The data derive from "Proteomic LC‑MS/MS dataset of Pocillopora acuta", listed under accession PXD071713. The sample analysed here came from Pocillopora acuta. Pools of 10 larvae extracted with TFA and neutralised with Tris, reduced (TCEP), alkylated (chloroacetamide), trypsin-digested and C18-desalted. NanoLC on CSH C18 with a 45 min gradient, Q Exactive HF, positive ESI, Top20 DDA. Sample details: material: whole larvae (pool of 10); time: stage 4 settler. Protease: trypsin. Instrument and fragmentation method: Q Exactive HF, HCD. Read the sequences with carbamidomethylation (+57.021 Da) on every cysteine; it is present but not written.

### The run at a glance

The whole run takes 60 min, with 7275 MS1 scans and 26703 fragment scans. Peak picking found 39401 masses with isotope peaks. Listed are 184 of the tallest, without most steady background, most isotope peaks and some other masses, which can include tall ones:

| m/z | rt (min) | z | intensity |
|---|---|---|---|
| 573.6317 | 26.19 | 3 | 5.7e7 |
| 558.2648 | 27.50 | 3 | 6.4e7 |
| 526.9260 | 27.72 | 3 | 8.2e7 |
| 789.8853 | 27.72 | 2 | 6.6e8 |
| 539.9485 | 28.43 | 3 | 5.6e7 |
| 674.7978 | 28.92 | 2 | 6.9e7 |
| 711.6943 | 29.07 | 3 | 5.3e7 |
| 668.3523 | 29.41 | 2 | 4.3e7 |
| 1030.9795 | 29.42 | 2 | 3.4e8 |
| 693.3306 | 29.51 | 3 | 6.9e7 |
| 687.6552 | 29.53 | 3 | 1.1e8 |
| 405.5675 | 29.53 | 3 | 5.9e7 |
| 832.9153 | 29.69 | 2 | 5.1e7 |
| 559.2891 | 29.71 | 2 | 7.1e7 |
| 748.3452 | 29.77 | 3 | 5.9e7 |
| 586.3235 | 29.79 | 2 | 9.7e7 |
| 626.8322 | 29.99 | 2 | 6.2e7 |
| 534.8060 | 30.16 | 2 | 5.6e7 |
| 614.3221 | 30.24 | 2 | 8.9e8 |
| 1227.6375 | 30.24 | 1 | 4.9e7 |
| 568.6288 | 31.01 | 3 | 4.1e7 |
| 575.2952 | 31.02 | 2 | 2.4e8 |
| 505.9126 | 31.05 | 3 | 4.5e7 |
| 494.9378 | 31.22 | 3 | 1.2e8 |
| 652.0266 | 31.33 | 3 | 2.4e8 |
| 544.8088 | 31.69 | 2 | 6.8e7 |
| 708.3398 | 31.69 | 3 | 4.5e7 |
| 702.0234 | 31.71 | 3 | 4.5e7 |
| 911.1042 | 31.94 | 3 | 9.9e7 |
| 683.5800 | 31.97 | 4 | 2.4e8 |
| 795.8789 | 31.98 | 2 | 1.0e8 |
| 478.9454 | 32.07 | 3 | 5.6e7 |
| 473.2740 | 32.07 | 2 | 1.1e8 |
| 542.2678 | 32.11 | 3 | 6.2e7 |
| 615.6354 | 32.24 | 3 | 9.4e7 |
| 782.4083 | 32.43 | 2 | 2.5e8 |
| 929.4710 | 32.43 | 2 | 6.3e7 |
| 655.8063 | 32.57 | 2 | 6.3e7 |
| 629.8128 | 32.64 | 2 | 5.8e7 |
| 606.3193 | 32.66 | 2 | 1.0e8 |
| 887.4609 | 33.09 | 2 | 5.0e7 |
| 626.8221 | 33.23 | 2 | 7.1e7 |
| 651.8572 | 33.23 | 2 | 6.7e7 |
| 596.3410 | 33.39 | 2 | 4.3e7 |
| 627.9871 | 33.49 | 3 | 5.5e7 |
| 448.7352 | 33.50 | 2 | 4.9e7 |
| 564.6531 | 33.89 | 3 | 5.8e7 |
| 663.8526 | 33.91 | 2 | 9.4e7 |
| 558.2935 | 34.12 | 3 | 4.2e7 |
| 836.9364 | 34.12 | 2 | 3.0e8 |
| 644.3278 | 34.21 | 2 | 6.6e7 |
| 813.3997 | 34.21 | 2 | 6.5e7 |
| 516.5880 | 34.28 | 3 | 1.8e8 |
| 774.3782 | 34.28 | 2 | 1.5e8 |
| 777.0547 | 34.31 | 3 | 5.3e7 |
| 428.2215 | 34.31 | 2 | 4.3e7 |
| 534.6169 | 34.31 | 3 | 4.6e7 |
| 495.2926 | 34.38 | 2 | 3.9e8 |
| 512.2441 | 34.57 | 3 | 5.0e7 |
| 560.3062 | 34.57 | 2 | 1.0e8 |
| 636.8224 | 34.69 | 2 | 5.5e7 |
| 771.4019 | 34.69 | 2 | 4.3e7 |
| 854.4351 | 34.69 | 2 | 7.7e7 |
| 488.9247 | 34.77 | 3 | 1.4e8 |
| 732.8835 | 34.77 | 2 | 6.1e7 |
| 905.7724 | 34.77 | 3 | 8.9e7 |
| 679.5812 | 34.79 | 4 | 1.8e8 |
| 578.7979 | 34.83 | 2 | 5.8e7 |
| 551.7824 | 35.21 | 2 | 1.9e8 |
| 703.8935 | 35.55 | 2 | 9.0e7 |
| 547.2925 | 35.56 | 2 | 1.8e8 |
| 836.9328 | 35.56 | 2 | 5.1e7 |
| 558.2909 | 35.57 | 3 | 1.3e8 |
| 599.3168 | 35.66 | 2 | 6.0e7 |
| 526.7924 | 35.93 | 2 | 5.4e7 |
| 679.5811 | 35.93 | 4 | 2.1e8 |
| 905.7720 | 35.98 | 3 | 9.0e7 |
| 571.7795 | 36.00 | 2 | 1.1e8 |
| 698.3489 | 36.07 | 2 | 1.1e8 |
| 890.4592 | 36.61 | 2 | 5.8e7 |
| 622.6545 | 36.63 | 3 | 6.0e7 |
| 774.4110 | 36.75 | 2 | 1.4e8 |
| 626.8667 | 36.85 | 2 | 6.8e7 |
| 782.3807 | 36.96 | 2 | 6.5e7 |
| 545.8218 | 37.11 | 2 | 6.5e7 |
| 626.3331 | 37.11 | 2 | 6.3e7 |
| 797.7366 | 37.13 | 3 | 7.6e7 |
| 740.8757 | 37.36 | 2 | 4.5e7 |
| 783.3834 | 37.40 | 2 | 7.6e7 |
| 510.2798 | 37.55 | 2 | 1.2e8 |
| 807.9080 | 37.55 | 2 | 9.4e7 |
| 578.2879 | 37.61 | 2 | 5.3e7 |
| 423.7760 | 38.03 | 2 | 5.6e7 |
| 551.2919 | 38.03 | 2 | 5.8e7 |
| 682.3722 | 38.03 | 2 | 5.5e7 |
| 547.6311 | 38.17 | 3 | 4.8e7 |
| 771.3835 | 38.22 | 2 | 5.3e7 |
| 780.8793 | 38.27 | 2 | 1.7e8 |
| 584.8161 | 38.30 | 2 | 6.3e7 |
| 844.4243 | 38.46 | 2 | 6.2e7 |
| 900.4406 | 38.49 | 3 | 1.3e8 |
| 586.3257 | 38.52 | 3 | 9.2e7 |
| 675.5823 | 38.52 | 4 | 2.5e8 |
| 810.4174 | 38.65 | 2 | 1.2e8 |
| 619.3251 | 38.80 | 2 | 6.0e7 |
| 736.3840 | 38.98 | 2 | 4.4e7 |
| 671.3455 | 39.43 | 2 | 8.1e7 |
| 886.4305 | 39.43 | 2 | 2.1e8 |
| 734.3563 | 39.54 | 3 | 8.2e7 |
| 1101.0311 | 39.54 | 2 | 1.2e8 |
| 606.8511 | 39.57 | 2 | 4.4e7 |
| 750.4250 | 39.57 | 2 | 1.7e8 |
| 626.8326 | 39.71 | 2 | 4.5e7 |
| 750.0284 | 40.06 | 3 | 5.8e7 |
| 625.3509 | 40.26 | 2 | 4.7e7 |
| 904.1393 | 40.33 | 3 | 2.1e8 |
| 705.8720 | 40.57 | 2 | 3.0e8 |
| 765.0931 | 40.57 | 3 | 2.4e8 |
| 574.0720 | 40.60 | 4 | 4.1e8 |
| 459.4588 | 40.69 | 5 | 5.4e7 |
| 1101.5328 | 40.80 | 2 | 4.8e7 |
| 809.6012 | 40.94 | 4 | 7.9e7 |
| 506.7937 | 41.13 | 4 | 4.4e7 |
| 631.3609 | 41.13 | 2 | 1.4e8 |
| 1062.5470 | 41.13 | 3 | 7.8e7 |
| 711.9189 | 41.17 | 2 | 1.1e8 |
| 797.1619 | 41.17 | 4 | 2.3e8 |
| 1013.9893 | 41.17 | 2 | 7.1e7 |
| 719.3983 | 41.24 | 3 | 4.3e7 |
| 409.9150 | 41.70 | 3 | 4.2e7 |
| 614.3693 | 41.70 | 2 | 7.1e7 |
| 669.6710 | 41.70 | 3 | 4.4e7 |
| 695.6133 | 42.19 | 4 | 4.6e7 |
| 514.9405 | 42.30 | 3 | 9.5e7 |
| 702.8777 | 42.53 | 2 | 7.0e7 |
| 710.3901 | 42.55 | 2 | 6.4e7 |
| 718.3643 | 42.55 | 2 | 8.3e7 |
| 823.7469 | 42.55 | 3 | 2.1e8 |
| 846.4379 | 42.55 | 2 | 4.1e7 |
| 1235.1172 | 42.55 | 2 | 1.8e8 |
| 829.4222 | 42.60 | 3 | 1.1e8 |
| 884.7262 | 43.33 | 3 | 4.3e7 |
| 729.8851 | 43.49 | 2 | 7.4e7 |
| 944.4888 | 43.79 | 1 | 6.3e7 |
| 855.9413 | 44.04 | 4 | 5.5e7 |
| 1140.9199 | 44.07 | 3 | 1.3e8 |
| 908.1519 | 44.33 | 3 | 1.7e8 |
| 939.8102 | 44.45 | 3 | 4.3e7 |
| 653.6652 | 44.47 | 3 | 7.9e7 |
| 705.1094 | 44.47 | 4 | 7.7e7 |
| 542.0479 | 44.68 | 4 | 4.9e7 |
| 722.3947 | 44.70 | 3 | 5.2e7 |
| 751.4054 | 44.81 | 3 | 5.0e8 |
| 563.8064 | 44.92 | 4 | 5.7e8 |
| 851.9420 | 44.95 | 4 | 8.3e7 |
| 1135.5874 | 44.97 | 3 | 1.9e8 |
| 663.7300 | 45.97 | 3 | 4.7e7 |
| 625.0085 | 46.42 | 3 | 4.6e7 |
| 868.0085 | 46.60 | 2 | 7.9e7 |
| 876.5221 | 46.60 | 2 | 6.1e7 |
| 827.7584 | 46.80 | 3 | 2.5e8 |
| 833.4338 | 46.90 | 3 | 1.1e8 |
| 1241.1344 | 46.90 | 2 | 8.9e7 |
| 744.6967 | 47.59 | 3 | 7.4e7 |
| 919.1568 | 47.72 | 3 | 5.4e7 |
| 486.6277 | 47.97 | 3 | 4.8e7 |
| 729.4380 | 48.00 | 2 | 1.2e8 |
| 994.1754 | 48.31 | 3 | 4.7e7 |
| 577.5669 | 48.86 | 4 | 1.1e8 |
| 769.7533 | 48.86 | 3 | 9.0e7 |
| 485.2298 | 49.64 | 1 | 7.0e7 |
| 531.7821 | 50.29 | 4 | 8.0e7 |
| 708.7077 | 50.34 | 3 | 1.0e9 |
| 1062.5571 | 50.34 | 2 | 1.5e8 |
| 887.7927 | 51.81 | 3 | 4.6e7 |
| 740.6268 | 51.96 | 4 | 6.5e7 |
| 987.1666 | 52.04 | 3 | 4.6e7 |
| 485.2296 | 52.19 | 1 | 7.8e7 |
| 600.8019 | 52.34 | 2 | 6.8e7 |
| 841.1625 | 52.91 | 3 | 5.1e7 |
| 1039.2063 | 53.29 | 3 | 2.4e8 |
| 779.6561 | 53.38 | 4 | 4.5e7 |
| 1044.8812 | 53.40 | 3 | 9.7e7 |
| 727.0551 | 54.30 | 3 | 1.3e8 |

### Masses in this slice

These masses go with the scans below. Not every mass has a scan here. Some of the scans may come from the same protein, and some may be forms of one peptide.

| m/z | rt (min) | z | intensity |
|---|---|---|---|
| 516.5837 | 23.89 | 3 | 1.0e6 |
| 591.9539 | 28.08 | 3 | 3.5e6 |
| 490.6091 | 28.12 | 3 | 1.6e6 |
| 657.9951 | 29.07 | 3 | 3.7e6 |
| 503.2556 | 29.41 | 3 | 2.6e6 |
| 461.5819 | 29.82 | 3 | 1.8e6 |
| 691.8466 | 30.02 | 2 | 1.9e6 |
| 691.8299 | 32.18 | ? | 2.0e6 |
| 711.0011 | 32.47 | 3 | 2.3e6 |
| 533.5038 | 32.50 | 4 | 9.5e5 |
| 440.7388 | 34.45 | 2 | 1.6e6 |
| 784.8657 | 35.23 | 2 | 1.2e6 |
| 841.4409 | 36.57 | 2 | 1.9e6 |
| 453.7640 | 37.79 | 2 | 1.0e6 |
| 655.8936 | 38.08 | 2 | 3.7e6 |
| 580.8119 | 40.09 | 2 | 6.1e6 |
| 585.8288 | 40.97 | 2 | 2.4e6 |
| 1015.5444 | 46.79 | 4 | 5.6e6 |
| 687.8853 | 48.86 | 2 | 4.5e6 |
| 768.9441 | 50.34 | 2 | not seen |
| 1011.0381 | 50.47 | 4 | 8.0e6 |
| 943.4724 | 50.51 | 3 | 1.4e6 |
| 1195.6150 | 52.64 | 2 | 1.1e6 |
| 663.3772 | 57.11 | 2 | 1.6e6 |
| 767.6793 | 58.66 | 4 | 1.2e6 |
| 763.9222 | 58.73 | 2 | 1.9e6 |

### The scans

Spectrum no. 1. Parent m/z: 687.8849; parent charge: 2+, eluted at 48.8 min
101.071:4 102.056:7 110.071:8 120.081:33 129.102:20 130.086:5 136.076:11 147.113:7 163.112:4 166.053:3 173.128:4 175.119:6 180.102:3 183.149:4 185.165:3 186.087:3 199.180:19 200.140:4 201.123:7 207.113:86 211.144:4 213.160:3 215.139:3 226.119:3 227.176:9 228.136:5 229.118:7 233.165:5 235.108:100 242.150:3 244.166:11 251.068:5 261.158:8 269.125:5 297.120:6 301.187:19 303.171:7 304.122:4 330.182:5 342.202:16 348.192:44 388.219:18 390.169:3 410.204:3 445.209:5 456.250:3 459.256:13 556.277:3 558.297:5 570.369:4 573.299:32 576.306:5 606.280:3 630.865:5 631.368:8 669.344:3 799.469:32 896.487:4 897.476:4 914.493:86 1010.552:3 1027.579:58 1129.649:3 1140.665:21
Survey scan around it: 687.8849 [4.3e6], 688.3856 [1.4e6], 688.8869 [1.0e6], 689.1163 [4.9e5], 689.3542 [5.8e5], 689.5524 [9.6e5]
Proposed peptide: SFLLDLLNASGPK
Assignment confidence: firm
From: RNA helicase (pdam_00003468, A0A3M6V4L8, Pocillopora damicornis)
Ion assignments: 147.11 is y1, 244.17 is y2, 301.19 is y3, 388.22 is y4, 459.26 is y5, 573.30 is y6, 799.47 is y8, 914.49 is y9, 1027.58 is y10, 1140.67 is y11, 235.11 is b2, 348.19 is b3, 576.31 is b5, 129.10 is y1-H2O, 130.09 is y1-NH3, 556.28 is y6-NH3, 896.49 is y9-H2O, 897.48 is y9-NH3, 1010.55 is y10-NH3, 330.18 is b3-H2O, 558.30 is b5-H2O, 207.11 is a2, 186.09 is internal-NA, 199.18 is internal-LL-CO, 200.14 is internal-LN-CO, 201.12 is internal-LD-CO, 227.18 is internal-LL, 228.14 is internal-LN, 229.12 is internal-LD, 233.17 is internal-FL-CO, 261.16 is internal-FL, 342.20 is internal-LLD, 120.08 is imm(F)

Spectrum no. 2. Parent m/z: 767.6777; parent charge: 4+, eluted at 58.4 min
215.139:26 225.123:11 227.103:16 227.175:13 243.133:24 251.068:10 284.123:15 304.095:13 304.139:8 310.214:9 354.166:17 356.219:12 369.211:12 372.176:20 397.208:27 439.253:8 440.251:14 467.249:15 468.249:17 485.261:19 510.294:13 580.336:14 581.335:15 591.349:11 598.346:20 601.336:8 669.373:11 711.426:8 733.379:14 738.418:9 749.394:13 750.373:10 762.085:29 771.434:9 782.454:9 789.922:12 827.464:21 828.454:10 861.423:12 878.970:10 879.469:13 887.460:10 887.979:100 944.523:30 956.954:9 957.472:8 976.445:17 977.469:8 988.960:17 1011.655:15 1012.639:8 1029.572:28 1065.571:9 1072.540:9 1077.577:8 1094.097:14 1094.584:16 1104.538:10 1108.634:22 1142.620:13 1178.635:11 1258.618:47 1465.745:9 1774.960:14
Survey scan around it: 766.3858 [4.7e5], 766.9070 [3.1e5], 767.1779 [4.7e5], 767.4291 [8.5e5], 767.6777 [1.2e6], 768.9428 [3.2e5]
Proposed peptide: ELELLIAPEGIIPVLTFLKDHTNAQYK isolated at M+2
Assignment confidence: firm
From: NADH dehydrogenase [ubiquinone] iron-sulfur protein 3, mitochondrial (PMEA_00028719, A0AAU9W4R9, Pocillopora meandrina)
Ion assignments: 861.42 is y7, 976.45 is y8, 1104.54 is y9, 1465.75 is y12, 733.38 is y12++, 789.92 is y13++, 1774.96 is y15, 887.98 is y15++, 944.52 is y16++, 1029.57 is y18++, 1094.10 is y19++, 1142.62 is y20++, 762.09 is y20+++, 243.13 is b2, 372.18 is b3, 485.26 is b4, 598.35 is b5, 711.43 is b6, 1065.57 is b10, 878.97 is y15-H2O++, 879.47 is y15-NH3++, 225.12 is b2-H2O, 354.17 is b3-H2O, 467.25 is b4-H2O, 580.34 is b5-H2O, 215.14 is a2, 227.10 is internal-PE, 227.18 is internal-LL, 284.12 is internal-PEG, 310.21 is internal-IPV, 356.22 is internal-LEL, 397.21 is internal-PEGI, 510.29 is internal-PEGII, 581.34 is b5-H2O iso1

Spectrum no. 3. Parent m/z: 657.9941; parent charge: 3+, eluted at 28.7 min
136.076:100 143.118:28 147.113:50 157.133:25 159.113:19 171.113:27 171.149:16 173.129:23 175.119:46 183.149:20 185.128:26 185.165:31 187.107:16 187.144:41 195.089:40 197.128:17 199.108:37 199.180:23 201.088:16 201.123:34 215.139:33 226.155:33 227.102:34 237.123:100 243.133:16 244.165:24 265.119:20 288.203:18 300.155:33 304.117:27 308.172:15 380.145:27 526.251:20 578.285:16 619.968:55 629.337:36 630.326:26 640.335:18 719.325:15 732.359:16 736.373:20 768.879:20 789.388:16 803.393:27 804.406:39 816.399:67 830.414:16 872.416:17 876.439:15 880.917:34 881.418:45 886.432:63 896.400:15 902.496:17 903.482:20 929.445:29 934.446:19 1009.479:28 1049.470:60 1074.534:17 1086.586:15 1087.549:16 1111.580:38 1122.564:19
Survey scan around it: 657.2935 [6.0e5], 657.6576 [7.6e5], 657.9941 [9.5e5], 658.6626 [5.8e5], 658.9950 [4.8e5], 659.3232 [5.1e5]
Proposed peptide: IPEGGVCFPKPYGSATYK isolated at M+1
Assignment confidence: good
From: Uncharacterized protein (PMEA_00004180, A0AAU9WF40, Pocillopora meandrina)
Ion assignments: 147.11 is y1, 886.43 is y8, 1111.58 is y10, 816.40 is y15++, 880.92 is y16++, 929.45 is y17++, 619.97 is y17+++, 872.42 is y16-NH3++, 183.15 is a2, 630.33 is internal-PKPYGS, 136.08 is imm(Y), 881.42 is y16++ iso1

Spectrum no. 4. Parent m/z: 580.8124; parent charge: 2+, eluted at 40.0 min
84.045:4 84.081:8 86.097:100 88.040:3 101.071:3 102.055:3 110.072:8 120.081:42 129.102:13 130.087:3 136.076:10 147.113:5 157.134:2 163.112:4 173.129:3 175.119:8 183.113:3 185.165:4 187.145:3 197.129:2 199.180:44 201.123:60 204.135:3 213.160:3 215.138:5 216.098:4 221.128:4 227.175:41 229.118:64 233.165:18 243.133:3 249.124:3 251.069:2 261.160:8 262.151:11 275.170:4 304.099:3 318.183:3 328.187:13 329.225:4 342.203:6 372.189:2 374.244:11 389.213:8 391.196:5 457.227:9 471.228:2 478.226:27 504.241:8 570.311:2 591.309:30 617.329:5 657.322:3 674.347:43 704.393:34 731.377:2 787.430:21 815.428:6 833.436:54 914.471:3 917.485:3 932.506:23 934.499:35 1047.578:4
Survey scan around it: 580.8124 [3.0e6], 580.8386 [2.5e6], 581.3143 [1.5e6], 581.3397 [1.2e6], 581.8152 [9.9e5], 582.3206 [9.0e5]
Proposed peptide: DLVELLSESR
Assignment confidence: firm
From: RNA helicase (pdam_00003468, A0A3M6V4L8, Pocillopora damicornis)
Ion assignments: 175.12 is y1, 262.15 is y2, 391.20 is y3, 478.23 is y4, 591.31 is y5, 704.39 is y6, 833.44 is y7, 932.51 is y8, 229.12 is b2, 328.19 is b3, 457.23 is b4, 570.31 is b5, 815.43 is y7-H2O, 88.04 is a1, 201.12 is a2, 185.17 is internal-LV-CO, 199.18 is internal-LL-CO, 213.16 is internal-LV, 215.14 is internal-EL-CO, 227.18 is internal-LL, 243.13 is internal-EL, 342.20 is internal-LVE, 84.05 is imm(E-H2O), 86.10 is imm(L/I), 102.06 is imm(E)

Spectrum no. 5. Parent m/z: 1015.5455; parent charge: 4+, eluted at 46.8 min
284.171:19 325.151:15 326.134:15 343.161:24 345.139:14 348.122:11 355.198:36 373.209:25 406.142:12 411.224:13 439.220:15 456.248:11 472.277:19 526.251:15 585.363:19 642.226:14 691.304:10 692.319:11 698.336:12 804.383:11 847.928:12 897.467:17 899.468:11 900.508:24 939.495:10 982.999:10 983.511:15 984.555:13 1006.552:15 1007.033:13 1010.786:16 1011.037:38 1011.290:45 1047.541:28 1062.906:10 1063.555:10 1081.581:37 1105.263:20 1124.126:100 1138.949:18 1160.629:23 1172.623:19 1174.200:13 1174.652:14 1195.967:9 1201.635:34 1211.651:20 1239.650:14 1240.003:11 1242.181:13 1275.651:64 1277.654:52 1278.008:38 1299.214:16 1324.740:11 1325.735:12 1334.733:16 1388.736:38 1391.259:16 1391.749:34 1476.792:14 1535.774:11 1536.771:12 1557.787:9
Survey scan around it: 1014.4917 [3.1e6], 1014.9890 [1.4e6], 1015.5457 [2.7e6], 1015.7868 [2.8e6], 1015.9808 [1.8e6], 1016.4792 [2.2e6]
Proposed peptide: QVDLSTTAGSFGILANHVPTLATLRPGLLTVTDEEGVHK isolated at M+1
Assignment confidence: good
From: F-ATPase delta subunit (pdam_00012251, A0A3M6TJ77, Pocillopora damicornis)
Ion assignments: 284.17 is y2, 698.34 is y6, 1124.13 is y21++, 1242.18 is y23++, 1299.21 is y24++, 1334.73 is y25++, 1391.26 is y26++, 984.56 is y28+++, 1081.58 is y31+++, 1105.26 is y32+++, 1138.95 is y33+++, 1172.62 is y34+++, 1201.64 is y35+++, 343.16 is b3, 456.25 is b4, 1277.65 is b13, 1476.79 is y14-H2O, 1325.74 is y25-H2O++, 325.15 is b3-H2O, 326.13 is b3-NH3, 439.22 is b4-NH3, 526.25 is b5-NH3, 1557.79 is b16-H2O, 847.93 is b17-H2O++, 897.47 is b18-H2O++, 1010.79 is p-H2O++++, 1011.04 is p-NH3++++, 1011.29 is p-NH3++++ iso1, 1391.75 is y26++ iso1

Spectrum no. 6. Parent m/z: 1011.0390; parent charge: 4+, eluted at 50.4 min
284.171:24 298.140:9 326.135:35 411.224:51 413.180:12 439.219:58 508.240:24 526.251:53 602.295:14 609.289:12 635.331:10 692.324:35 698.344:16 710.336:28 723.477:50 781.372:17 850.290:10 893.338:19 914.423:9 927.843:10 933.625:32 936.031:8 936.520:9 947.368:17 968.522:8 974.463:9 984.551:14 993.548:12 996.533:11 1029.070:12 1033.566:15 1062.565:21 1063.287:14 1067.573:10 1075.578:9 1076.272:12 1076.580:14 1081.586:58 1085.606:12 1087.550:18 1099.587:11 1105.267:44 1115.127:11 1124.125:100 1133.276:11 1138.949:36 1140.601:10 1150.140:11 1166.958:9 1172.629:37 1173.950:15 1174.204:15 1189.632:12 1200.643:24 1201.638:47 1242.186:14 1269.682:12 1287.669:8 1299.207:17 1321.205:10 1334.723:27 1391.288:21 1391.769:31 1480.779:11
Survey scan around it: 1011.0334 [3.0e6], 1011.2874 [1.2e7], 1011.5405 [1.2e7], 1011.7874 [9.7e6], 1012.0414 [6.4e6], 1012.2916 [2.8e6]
Proposed peptide: (-17.03)-QVDLSTTAGSFGILANHVPTLATLRPGLLTVTDEEGVHK
Assignment confidence: firm
From: F-ATPase delta subunit (pdam_00012251, A0A3M6TJ77, Pocillopora damicornis)
Ion assignments: 284.17 is y2, 698.34 is y6, 914.42 is y8, 968.52 is y18++, 1075.58 is y20++, 1124.13 is y21++, 1242.19 is y23++, 1299.21 is y24++, 1334.72 is y25++, 927.84 is y26+++, 984.55 is y28+++, 1033.57 is y29+++, 1062.57 is y30+++, 1081.59 is y31+++, 1105.27 is y32+++, 1138.95 is y33+++, 1172.63 is y34+++, 1201.64 is y35+++, 326.14 is b3, 439.22 is b4, 526.25 is b5, 1115.13 is y21-H2O++, 508.24 is b5-H2O, 609.29 is b6-H2O, 710.34 is b7-H2O, 781.37 is b8-H2O, 298.14 is a3, 411.22 is a4

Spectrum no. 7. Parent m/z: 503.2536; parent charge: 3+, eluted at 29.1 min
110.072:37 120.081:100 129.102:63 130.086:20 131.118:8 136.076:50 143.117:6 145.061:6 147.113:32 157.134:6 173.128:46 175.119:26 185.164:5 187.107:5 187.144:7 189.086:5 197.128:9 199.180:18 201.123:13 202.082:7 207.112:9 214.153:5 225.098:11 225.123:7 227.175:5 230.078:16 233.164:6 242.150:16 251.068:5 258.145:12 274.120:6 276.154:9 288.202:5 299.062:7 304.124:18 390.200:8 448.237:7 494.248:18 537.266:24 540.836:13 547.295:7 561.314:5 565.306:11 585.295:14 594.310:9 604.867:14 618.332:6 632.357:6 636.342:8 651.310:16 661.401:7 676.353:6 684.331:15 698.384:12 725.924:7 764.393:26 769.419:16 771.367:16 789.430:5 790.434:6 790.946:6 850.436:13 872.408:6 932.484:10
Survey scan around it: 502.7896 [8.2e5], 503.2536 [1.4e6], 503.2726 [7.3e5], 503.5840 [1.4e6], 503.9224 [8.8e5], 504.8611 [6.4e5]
Proposed peptide: VGHTGLATSFFNEK
Assignment confidence: good
From: RNA helicase (pdam_00003468, A0A3M6V4L8, Pocillopora damicornis)
Ion assignments: 147.11 is y1, 276.15 is y2, 390.20 is y3, 537.27 is y4, 684.33 is y5, 771.37 is y6, 872.41 is y7, 565.31 is b6, 636.34 is b7, 130.09 is y1-NH3, 258.15 is y2-H2O, 547.30 is b6-H2O, 618.33 is b7-H2O, 129.10 is a2, 189.09 is internal-TS, 242.15 is internal-GLA, 110.07 is imm(H), 120.08 is imm(F)
Likely interfering peptide: TVDNFYALATHEK (3+), giving 201.12 is b2, 585.30 is y5, 698.38 is y6, 769.42 is y7, 932.48 is y8

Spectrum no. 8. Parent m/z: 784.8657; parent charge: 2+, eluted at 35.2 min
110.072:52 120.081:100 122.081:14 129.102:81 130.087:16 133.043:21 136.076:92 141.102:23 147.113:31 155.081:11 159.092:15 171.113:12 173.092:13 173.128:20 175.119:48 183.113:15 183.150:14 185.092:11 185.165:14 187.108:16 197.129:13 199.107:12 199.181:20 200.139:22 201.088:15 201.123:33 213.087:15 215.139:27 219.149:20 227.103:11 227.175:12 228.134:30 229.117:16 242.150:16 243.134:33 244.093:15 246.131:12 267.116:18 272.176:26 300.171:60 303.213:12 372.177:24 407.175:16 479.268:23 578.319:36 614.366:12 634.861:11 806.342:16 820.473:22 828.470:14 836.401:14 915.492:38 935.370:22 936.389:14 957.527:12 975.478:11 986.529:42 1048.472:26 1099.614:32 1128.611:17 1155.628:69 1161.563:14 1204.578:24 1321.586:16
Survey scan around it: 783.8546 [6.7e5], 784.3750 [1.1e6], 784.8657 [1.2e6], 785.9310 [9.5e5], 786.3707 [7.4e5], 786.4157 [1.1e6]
Proposed peptide: FVCLLEDENCLR isolated at M+1
Assignment confidence: fair
From: Vesicle-fusing ATPase (pdam_00009515, A0A3M6UYR0, Pocillopora damicornis), if the peptide is right
Ion assignments: 175.12 is y1, 806.34 is y6, 1048.47 is y8, 1161.56 is y9, 1321.59 is y10, 407.18 is b3, 219.15 is a2, 120.08 is imm(F), 133.04 is imm(C(cam))

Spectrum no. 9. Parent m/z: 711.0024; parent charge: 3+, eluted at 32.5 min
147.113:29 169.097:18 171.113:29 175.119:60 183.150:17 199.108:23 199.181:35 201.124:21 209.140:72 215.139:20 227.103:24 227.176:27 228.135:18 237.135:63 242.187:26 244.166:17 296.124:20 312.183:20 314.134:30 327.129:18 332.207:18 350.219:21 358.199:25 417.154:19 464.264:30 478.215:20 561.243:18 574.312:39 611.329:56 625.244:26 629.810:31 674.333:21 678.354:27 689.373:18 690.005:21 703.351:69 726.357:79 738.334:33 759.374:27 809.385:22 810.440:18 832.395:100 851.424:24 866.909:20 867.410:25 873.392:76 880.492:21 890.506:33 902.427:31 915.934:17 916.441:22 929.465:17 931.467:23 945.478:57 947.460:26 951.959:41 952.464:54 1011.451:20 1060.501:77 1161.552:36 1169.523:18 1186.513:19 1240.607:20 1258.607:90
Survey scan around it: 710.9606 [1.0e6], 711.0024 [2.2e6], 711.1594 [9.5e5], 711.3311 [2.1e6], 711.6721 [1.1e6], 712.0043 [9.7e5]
Proposed peptide: HVINFDM(+15.99)PTDIEEYVHR
Assignment confidence: firm
From: RNA helicase (pdam_00003468, A0A3M6V4L8, Pocillopora damicornis)
Ion assignments: 175.12 is y1, 574.31 is y4, 703.35 is y5, 832.40 is y6, 945.48 is y7, 1060.50 is y8, 1161.55 is y9, 1258.61 is y10, 629.81 is y10++, 237.14 is b2, 350.22 is b3, 464.26 is b4, 611.33 is b5, 726.36 is b6, 873.39 is b7, 1186.51 is b10, 1240.61 is y10-H2O, 332.21 is b3-H2O, 209.14 is a2, 171.11 is internal-PT-CO, 199.11 is internal-PT, 228.14 is internal-IN, 296.12 is internal-PTD-H2O, 314.13 is internal-PTD

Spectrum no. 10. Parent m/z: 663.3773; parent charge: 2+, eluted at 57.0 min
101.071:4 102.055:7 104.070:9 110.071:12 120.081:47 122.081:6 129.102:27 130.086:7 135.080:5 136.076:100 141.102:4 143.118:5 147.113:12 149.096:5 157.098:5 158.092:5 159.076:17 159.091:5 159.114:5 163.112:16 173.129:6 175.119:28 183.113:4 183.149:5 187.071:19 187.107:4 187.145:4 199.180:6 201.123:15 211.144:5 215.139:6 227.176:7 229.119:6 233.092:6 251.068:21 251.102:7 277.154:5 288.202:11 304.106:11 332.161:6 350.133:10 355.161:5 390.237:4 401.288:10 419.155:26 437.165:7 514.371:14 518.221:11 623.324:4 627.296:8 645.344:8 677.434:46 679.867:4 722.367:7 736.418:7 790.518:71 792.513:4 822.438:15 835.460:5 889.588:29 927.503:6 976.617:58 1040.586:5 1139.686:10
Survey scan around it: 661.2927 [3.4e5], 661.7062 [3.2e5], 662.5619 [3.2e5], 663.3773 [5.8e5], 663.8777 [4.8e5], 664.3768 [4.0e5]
Proposed peptide: DAYSVIYLLLR
Assignment confidence: firm
From: Bacterial surface antigen (D15) domain-containing protein (pdam_00011806, A0A3M6TAH1, Pocillopora damicornis)
Ion assignments: 175.12 is y1, 288.20 is y2, 401.29 is y3, 514.37 is y4, 677.43 is y5, 790.52 is y6, 889.59 is y7, 976.62 is y8, 1139.69 is y9, 187.07 is b2, 350.13 is b3, 437.17 is b4, 158.09 is y1-NH3, 419.16 is b4-H2O, 518.22 is b5-H2O, 159.08 is a2, 159.11 is internal-SV-CO, 187.11 is internal-SV, 199.18 is internal-LL-CO, 227.18 is internal-LL, 233.09 is internal-YS-H2O, 251.10 is internal-YS, 277.15 is internal-IY, 390.24 is internal-IYL, 136.08 is imm(Y)

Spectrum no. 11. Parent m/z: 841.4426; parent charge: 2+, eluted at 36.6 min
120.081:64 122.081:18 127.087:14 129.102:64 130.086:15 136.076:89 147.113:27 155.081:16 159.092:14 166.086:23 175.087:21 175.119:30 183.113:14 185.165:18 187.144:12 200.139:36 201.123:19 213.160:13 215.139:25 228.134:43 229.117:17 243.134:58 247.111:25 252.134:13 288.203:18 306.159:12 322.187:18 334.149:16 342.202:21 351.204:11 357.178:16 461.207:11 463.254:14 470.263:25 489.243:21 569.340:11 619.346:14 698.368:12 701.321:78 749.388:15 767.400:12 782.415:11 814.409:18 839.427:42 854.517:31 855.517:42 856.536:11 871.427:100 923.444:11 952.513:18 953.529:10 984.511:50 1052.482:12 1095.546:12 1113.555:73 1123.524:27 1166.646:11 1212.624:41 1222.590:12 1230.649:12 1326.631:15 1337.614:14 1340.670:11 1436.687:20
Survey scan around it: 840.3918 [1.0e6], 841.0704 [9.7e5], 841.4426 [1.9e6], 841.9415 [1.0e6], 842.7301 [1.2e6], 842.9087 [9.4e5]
Proposed peptide: LEVQVEIGLPDEQGR
Assignment confidence: firm
From: Vesicle-fusing ATPase (pdam_00009515, A0A3M6UYR0, Pocillopora damicornis)
Ion assignments: 175.12 is y1, 489.24 is y4, 701.32 is y6, 814.41 is y7, 871.43 is y8, 984.51 is y9, 1113.56 is y10, 1212.62 is y11, 1340.67 is y12, 243.13 is b2, 342.20 is b3, 470.26 is b4, 698.37 is b6, 1095.55 is y10-H2O, 215.14 is a2, 357.18 is internal-EVQ

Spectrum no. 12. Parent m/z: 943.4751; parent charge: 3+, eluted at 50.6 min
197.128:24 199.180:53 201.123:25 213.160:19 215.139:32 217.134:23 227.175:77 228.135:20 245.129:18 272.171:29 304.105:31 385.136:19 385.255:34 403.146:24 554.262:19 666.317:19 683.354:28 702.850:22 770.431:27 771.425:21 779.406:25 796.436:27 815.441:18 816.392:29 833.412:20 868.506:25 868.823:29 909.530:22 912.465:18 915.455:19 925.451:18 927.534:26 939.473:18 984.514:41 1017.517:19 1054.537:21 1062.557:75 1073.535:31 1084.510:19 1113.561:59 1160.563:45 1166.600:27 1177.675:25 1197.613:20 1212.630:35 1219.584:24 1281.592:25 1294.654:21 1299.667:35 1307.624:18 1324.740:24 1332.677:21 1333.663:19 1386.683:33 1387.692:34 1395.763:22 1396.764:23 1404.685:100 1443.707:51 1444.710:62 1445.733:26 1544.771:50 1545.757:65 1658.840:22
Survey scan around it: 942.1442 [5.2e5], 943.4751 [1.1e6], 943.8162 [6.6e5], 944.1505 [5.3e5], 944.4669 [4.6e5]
Proposed peptide: INNNQVLIDGETLPFSGTVYVEFMK
Assignment confidence: good
From: Malectin domain-containing protein (pdam_00013913, A0A3M6UBE1, Pocillopora damicornis)
Ion assignments: 554.26 is y4, 816.39 is y6, 915.46 is y7, 1073.54 is y9, 1160.56 is y10, 1307.62 is y11, 1404.69 is y12, 702.85 is y12++, 228.14 is b2, 683.35 is b6, 796.44 is b7, 909.53 is b8, 1386.68 is y12-H2O, 666.32 is b6-NH3, 779.41 is b7-NH3, 403.15 is internal-DGET, 1387.69 is y12-H2O iso1

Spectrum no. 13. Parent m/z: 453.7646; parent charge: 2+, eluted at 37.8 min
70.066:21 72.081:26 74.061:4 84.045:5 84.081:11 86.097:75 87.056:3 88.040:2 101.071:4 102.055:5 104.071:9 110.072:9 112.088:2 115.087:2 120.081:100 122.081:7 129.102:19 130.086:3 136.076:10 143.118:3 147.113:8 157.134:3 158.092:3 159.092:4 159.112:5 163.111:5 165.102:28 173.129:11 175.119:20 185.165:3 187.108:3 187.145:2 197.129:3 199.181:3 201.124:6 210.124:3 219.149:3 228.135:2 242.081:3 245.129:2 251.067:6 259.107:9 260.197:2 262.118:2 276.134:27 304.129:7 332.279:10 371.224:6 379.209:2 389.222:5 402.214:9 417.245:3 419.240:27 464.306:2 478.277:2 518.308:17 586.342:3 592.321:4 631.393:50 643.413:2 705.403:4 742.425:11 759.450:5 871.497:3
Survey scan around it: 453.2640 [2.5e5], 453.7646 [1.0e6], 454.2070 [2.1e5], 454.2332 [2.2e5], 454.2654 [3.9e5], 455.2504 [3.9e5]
Proposed peptide: FQLVPFR
Assignment confidence: good
From: Uncharacterized protein (pdam_00001848, A0A3M6TNL1, Pocillopora damicornis)
Ion assignments: 175.12 is y1, 419.24 is y3, 518.31 is y4, 631.39 is y5, 759.45 is y6, 276.13 is b2, 389.22 is b3, 158.09 is y1-NH3, 402.21 is y3-NH3, 742.43 is y6-NH3, 259.11 is b2-NH3, 197.13 is internal-VP, 245.13 is internal-PF, 70.07 is imm(P), 72.08 is imm(V), 84.05 is imm(Q-NH3), 86.10 is imm(L/I), 101.07 is imm(Q), 112.09 is imm(R-NH3), 120.08 is imm(F)

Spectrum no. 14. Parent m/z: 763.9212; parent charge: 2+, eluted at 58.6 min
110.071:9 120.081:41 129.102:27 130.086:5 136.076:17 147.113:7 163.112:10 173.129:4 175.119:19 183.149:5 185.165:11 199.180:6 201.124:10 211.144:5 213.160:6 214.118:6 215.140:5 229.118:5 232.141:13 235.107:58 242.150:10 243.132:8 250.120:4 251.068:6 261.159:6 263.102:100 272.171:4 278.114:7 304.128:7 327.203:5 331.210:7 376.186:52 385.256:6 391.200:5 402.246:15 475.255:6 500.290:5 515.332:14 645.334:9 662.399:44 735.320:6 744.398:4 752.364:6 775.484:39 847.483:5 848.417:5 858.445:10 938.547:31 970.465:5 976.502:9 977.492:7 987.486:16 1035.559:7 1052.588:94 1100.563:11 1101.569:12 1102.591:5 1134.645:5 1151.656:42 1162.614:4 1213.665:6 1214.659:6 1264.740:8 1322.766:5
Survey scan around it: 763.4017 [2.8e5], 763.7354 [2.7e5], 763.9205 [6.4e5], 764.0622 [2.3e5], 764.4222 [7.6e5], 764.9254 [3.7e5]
Proposed peptide: DFLVNYIFLAVGR
Assignment confidence: firm
From: RNA helicase (pdam_00003468, A0A3M6V4L8, Pocillopora damicornis)
Ion assignments: 175.12 is y1, 232.14 is y2, 331.21 is y3, 402.25 is y4, 515.33 is y5, 662.40 is y6, 775.48 is y7, 938.55 is y8, 1052.59 is y9, 1151.66 is y10, 1264.74 is y11, 263.10 is b2, 376.19 is b3, 475.26 is b4, 752.36 is b6, 1035.56 is y9-NH3, 848.42 is b7-NH3, 235.11 is a2, 185.17 is internal-LV-CO, 213.16 is internal-LV, 214.12 is internal-VN, 250.12 is internal-NY-CO, 261.16 is internal-FL, 278.11 is internal-NY, 327.20 is internal-LVN, 391.20 is internal-NYI, 120.08 is imm(F), 136.08 is imm(Y)
Likely interfering peptide: FDVNTSAIQVLIENVQNLDR (3+), giving 645.33 is y5, 744.40 is y6, 858.45 is y7, 987.49 is y8, 1100.56 is y9

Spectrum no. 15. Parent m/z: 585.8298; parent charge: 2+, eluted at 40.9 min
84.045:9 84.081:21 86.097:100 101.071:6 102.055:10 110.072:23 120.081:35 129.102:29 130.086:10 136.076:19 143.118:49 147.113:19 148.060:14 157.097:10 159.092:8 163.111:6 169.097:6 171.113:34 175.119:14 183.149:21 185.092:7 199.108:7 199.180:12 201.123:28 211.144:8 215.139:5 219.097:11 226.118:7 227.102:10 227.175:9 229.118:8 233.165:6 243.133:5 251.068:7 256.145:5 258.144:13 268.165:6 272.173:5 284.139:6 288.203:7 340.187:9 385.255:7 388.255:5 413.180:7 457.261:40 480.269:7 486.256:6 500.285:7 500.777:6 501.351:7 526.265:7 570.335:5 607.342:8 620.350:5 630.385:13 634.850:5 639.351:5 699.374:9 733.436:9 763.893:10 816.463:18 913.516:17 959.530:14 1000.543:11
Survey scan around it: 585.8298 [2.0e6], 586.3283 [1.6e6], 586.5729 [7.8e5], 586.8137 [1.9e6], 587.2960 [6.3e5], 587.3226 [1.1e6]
Proposed peptide: GISPWELLQK
Assignment confidence: firm
From: Uncharacterized protein (PMEA_00004180, A0AAU9WF40, Pocillopora meandrina)
Ion assignments: 147.11 is y1, 388.26 is y3, 630.39 is y5, 816.46 is y6, 913.52 is y7, 457.26 is y7++, 1000.54 is y8, 500.78 is y8++, 171.11 is b2, 258.14 is b3, 129.10 is y1-H2O, 130.09 is y1-NH3, 143.12 is a2, 157.10 is internal-SP-CO, 185.09 is internal-SP, 199.18 is internal-LL-CO, 201.12 is internal-IS, 215.14 is internal-EL-CO, 227.18 is internal-LL, 243.13 is internal-EL, 256.15 is internal-PW-CO, 284.14 is internal-PW, 413.18 is internal-PWE, 526.27 is internal-PWEL, 639.35 is internal-PWELL, 84.05 is imm(E-H2O), 84.08 is imm(K-NH3), 86.10 is imm(L/I), 101.07 is imm(Q), 102.06 is imm(E), 159.09 is imm(W)

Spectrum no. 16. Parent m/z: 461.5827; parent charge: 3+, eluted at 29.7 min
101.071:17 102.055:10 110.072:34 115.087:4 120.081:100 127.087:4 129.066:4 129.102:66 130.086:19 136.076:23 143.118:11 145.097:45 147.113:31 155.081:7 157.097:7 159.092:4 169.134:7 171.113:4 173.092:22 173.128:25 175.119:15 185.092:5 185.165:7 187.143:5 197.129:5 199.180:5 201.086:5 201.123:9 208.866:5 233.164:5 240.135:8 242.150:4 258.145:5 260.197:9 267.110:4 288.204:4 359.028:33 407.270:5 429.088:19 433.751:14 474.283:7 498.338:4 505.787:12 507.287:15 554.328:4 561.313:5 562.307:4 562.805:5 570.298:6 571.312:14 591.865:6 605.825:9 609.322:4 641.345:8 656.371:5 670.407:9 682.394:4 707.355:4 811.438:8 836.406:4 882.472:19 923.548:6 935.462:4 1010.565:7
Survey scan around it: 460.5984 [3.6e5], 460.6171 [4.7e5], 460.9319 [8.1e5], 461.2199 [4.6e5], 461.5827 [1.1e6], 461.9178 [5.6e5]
Proposed peptide: TAAEKAEQFFLK
Assignment confidence: firm
From: Uncharacterized protein (PMEA_00004180, A0AAU9WF40, Pocillopora meandrina)
Ion assignments: 147.11 is y1, 260.20 is y2, 554.33 is y4, 682.39 is y5, 811.44 is y6, 882.47 is y7, 1010.57 is y8, 505.79 is y8++, 605.83 is y10++, 641.35 is y11++, 173.09 is b2, 129.10 is y1-H2O, 130.09 is y1-NH3, 155.08 is b2-H2O, 145.10 is a2, 201.09 is internal-AE, 240.14 is internal-EK-H2O, 258.15 is internal-EK, 101.07 is imm(Q), 102.06 is imm(E), 120.08 is imm(F)

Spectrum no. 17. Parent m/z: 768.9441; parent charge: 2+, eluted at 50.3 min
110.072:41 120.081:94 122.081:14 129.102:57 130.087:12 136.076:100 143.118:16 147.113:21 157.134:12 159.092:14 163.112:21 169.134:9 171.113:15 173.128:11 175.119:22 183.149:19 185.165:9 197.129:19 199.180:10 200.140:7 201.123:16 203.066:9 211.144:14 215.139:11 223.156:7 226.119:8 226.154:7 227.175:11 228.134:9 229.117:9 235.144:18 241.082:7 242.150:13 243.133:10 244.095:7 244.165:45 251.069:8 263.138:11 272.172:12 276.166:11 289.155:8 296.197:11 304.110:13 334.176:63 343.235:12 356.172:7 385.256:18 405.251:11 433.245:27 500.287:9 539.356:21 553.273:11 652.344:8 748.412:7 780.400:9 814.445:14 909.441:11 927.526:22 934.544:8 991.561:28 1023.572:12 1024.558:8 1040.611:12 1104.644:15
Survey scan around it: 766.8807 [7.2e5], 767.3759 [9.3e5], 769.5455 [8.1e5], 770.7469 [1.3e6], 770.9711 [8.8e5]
Proposed peptide: GIYVIGFTFPVVPK
Assignment confidence: firm
From: 2-amino-3-ketobutyrate coenzyme A ligase, mitochondrial (pdam_00000731, A0A3M6TV96, Pocillopora damicornis)
Ion assignments: 147.11 is y1, 244.17 is y2, 343.24 is y3, 539.36 is y5, 934.54 is y8, 991.56 is y9, 1104.64 is y10, 171.11 is b2, 334.18 is b3, 433.25 is b4, 129.10 is y1-H2O, 130.09 is y1-NH3, 226.15 is y2-H2O, 143.12 is a2, 405.25 is a4, 169.13 is internal-PV-CO, 197.13 is internal-PV, 235.14 is internal-YV-CO, 263.14 is internal-YV, 296.20 is internal-PVV, 120.08 is imm(F), 136.08 is imm(Y)

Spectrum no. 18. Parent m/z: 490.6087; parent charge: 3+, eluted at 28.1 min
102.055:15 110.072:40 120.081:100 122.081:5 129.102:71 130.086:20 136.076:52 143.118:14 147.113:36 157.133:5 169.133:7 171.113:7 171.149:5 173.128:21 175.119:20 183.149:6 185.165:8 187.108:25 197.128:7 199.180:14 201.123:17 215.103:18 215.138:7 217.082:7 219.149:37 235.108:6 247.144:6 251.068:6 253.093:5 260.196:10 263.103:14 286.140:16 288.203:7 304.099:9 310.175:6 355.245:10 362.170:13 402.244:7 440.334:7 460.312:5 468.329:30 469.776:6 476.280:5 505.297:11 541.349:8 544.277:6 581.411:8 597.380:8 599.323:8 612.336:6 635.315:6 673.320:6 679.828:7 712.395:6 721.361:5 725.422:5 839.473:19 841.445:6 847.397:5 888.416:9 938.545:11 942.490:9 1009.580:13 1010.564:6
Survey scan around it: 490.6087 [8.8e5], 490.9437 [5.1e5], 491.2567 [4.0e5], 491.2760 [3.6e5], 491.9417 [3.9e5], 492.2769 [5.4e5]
Proposed peptide: VFDVAVNQHTVLK
Assignment confidence: firm
From: Malectin domain-containing protein (pdam_00013913, A0A3M6UBE1, Pocillopora damicornis)
Ion assignments: 147.11 is y1, 260.20 is y2, 460.31 is y4, 597.38 is y5, 725.42 is y6, 839.47 is y7, 938.55 is y8, 469.78 is y8++, 1009.58 is y9, 505.30 is y9++, 612.34 is y11++, 247.14 is b2, 362.17 is b3, 129.10 is y1-H2O, 130.09 is y1-NH3, 219.15 is a2, 286.14 is internal-DVA, 110.07 is imm(H), 120.08 is imm(F)

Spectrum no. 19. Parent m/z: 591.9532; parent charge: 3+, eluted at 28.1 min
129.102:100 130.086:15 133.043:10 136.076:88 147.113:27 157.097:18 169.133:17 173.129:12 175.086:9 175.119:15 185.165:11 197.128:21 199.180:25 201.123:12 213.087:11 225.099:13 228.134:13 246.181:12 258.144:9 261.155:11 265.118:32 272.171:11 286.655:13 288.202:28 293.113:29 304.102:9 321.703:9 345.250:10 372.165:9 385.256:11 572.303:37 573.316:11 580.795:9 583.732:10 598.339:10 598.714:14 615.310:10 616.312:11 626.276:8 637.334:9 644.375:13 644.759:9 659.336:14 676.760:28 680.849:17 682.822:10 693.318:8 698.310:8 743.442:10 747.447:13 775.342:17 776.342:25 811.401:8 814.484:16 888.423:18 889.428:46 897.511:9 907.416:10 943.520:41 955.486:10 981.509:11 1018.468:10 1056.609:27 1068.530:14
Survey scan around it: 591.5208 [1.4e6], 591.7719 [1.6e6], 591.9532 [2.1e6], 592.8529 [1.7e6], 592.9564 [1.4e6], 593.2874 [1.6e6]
Proposed peptide: none found

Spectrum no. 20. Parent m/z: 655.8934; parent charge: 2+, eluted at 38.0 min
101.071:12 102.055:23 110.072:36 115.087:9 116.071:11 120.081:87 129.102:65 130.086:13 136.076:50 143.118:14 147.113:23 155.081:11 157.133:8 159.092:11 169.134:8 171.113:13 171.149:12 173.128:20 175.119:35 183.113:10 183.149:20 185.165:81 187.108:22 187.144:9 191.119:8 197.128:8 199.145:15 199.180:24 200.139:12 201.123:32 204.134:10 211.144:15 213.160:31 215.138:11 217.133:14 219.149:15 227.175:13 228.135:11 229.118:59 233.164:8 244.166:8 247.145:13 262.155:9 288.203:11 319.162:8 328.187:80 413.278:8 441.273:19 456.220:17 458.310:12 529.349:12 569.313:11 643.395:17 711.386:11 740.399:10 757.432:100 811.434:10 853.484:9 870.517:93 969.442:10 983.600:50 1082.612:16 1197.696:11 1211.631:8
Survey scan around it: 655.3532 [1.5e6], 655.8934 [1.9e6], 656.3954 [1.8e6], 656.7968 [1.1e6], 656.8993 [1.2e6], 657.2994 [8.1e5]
Proposed peptide: IDVLINNAGILR
Assignment confidence: firm
From: Peroxisomal multifunctional enzyme type 2 (pdam_00000403, A0A3M6UJG1, Pocillopora damicornis)
Ion assignments: 175.12 is y1, 288.20 is y2, 458.31 is y4, 529.35 is y5, 643.40 is y6, 757.43 is y7, 870.52 is y8, 983.60 is y9, 1197.70 is y11, 229.12 is b2, 328.19 is b3, 441.27 is b4, 853.48 is b8, 740.40 is y7-NH3, 201.12 is a2, 413.28 is a4

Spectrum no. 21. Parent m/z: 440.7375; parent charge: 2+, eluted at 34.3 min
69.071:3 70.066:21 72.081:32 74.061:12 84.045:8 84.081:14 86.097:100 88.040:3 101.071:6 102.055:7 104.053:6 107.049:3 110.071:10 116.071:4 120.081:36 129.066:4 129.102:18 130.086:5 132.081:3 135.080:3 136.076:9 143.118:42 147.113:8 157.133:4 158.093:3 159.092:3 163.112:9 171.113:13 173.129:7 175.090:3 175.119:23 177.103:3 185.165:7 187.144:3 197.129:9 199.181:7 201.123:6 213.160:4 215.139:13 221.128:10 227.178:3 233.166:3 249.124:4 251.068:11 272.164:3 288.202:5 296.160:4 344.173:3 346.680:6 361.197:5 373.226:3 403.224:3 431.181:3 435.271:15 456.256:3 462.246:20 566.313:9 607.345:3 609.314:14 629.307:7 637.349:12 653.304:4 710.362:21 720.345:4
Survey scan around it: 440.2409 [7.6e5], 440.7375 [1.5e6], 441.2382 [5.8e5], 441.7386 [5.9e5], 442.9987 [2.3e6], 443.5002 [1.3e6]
Proposed peptide: GLTFTWR
Assignment confidence: firm
From: Uncharacterized protein (pdam_00003004, A0A3M6U7H0, Pocillopora damicornis)
Ion assignments: 175.12 is y1, 361.20 is y2, 462.25 is y3, 609.31 is y4, 710.36 is y5, 171.11 is b2, 272.16 is b3, 158.09 is y1-NH3, 344.17 is y2-NH3, 346.68 is y5-H2O++, 403.22 is y6-H2O++, 143.12 is a2, 187.14 is internal-LT-CO, 197.13 is internal-LT-H2O, 215.14 is internal-LT, 221.13 is internal-TF-CO, 249.12 is internal-TF, 74.06 is imm(T), 86.10 is imm(L/I), 120.08 is imm(F), 159.09 is imm(W)

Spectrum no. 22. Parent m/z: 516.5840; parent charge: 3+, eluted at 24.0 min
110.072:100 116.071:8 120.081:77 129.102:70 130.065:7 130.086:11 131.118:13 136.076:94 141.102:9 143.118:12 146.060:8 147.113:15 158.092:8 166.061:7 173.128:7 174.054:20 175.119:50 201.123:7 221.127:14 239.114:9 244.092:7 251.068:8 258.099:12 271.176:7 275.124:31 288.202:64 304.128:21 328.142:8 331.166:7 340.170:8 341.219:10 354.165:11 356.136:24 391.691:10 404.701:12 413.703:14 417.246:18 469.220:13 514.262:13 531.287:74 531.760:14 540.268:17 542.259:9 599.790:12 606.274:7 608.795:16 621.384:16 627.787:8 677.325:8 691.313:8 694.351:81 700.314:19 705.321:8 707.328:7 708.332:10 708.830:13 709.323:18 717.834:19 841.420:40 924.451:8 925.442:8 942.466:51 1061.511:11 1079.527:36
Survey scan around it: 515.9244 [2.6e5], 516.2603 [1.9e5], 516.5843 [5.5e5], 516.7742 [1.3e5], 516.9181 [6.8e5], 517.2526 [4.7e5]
Proposed peptide: none found

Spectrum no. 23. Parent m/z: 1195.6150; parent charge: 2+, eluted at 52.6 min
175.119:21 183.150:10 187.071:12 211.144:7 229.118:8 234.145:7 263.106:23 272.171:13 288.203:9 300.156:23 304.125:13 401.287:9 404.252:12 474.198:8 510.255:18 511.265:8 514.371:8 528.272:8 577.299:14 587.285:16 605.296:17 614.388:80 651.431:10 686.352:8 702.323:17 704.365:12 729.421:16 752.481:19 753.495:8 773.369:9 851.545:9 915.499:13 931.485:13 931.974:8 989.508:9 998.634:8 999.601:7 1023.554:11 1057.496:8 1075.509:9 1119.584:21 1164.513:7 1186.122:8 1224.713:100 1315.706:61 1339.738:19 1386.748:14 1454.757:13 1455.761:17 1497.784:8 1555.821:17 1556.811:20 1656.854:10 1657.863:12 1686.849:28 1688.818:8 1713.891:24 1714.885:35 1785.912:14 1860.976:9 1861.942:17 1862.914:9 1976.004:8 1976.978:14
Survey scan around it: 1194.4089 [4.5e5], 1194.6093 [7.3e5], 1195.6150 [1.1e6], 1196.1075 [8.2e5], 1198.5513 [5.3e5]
Proposed peptide: EGLLDFGTTDDPEFVTHLLLR isolated at M+2
Assignment confidence: firm
From: a variant or close relative of Uncharacterized protein (PMEA_00004180, A0AAU9WF40, Pocillopora meandrina)
Ion assignments: 175.12 is y1, 288.20 is y2, 401.29 is y3, 514.37 is y4, 651.43 is y5, 752.48 is y6, 851.55 is y7, 998.63 is y8, 1224.71 is y10, 1339.74 is y11, 1454.76 is y12, 1555.82 is y13, 1656.85 is y14, 1713.89 is y15, 1860.98 is y16, 1976.00 is y17, 187.07 is b2, 300.16 is b3, 528.27 is b5, 1164.51 is b11, 510.26 is b5-H2O, 1455.76 is y12 iso1, 1556.81 is y13 iso1, 1657.86 is y14 iso1, 1714.89 is y15 iso1

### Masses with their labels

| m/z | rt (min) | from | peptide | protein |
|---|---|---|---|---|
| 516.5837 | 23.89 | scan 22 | unknown | - |
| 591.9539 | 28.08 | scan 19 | unknown | - |
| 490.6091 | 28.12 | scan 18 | VFDVAVNQHTVLK | Malectin domain-containing protein (A0A3M6UBE1) |
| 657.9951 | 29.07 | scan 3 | IPEGGVCFPKPYGSATYK isolated at M+1 | Uncharacterized protein (A0AAU9WF40) |
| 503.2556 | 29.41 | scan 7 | VGHTGLATSFFNEK | RNA helicase (A0A3M6V4L8) |
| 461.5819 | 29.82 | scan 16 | TAAEKAEQFFLK | Uncharacterized protein (A0AAU9WF40) |
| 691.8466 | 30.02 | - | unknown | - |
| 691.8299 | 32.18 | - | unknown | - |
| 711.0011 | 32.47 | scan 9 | HVINFDM(+15.99)PTDIEEYVHR | RNA helicase (A0A3M6V4L8) |
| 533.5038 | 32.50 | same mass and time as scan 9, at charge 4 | HVINFDM(+15.99)PTDIEEYVHR | RNA helicase (A0A3M6V4L8) |
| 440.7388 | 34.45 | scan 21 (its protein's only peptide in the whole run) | GLTFTWR | Uncharacterized protein (A0A3M6U7H0) (rests on one peptide) |
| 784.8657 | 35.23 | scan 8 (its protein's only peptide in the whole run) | FVCLLEDENCLR isolated at M+1 (uncertain) | Vesicle-fusing ATPase (A0A3M6UYR0), if the peptide is right (rests on one peptide) |
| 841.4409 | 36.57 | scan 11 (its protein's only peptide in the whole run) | LEVQVEIGLPDEQGR | Vesicle-fusing ATPase (A0A3M6UYR0) (rests on one peptide) |
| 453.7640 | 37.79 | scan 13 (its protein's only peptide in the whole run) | FQLVPFR | Uncharacterized protein (A0A3M6TNL1) (rests on one peptide) |
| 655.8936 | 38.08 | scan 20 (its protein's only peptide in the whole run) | IDVLINNAGILR | Peroxisomal multifunctional enzyme type 2 (A0A3M6UJG1) (rests on one peptide) |
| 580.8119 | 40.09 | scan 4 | DLVELLSESR | RNA helicase (A0A3M6V4L8) |
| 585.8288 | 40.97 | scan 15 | GISPWELLQK | Uncharacterized protein (A0AAU9WF40) |
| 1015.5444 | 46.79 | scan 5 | QVDLSTTAGSFGILANHVPTLATLRPGLLTVTDEEGVHK isolated at M+1 | F-ATPase delta subunit (A0A3M6TJ77) |
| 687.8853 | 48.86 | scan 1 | SFLLDLLNASGPK | RNA helicase (A0A3M6V4L8) |
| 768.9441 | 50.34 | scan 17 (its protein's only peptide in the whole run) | GIYVIGFTFPVVPK | 2-amino-3-ketobutyrate coenzyme A ligase, mitochondrial (A0A3M6TV96) (rests on one peptide) |
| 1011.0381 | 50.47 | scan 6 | (-17.03)-QVDLSTTAGSFGILANHVPTLATLRPGLLTVTDEEGVHK | F-ATPase delta subunit (A0A3M6TJ77) |
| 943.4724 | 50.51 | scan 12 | INNNQVLIDGETLPFSGTVYVEFMK | Malectin domain-containing protein (A0A3M6UBE1) |
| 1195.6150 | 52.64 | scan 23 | EGLLDFGTTDDPEFVTHLLLR isolated at M+2 | a variant or close relative of Uncharacterized protein (A0AAU9WF40) |
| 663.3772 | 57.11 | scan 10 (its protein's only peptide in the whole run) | DAYSVIYLLLR | Bacterial surface antigen (D15) domain-containing protein (A0A3M6TAH1) (rests on one peptide) |
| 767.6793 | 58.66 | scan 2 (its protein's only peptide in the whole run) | ELELLIAPEGIIPVLTFLKDHTNAQYK isolated at M+2 | NADH dehydrogenase [ubiquinone] iron-sulfur protein 3, mitochondrial (A0AAU9W4R9) (rests on one peptide) |
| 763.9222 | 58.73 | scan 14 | DFLVNYIFLAVGR | RNA helicase (A0A3M6V4L8) |

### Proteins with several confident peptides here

- Scans 1, 4, 7, 9 and 14: 5 peptides of RNA helicase (pdam_00003468, A0A3M6V4L8, Pocillopora damicornis). These scans cover residues 403-415, 437-449, 520-536, 543-556 and 563-572 of its 651 residues.
- Scans 3, 15, 16 and 23: 4 peptides of Uncharacterized protein (PMEA_00004180, A0AAU9WF40, Pocillopora meandrina) or of its close relatives.
- Scans 12 and 18: 2 peptides of Malectin domain-containing protein (pdam_00013913, A0A3M6UBE1, Pocillopora damicornis). These scans cover residues 116-128 and 150-174 of its 265 residues.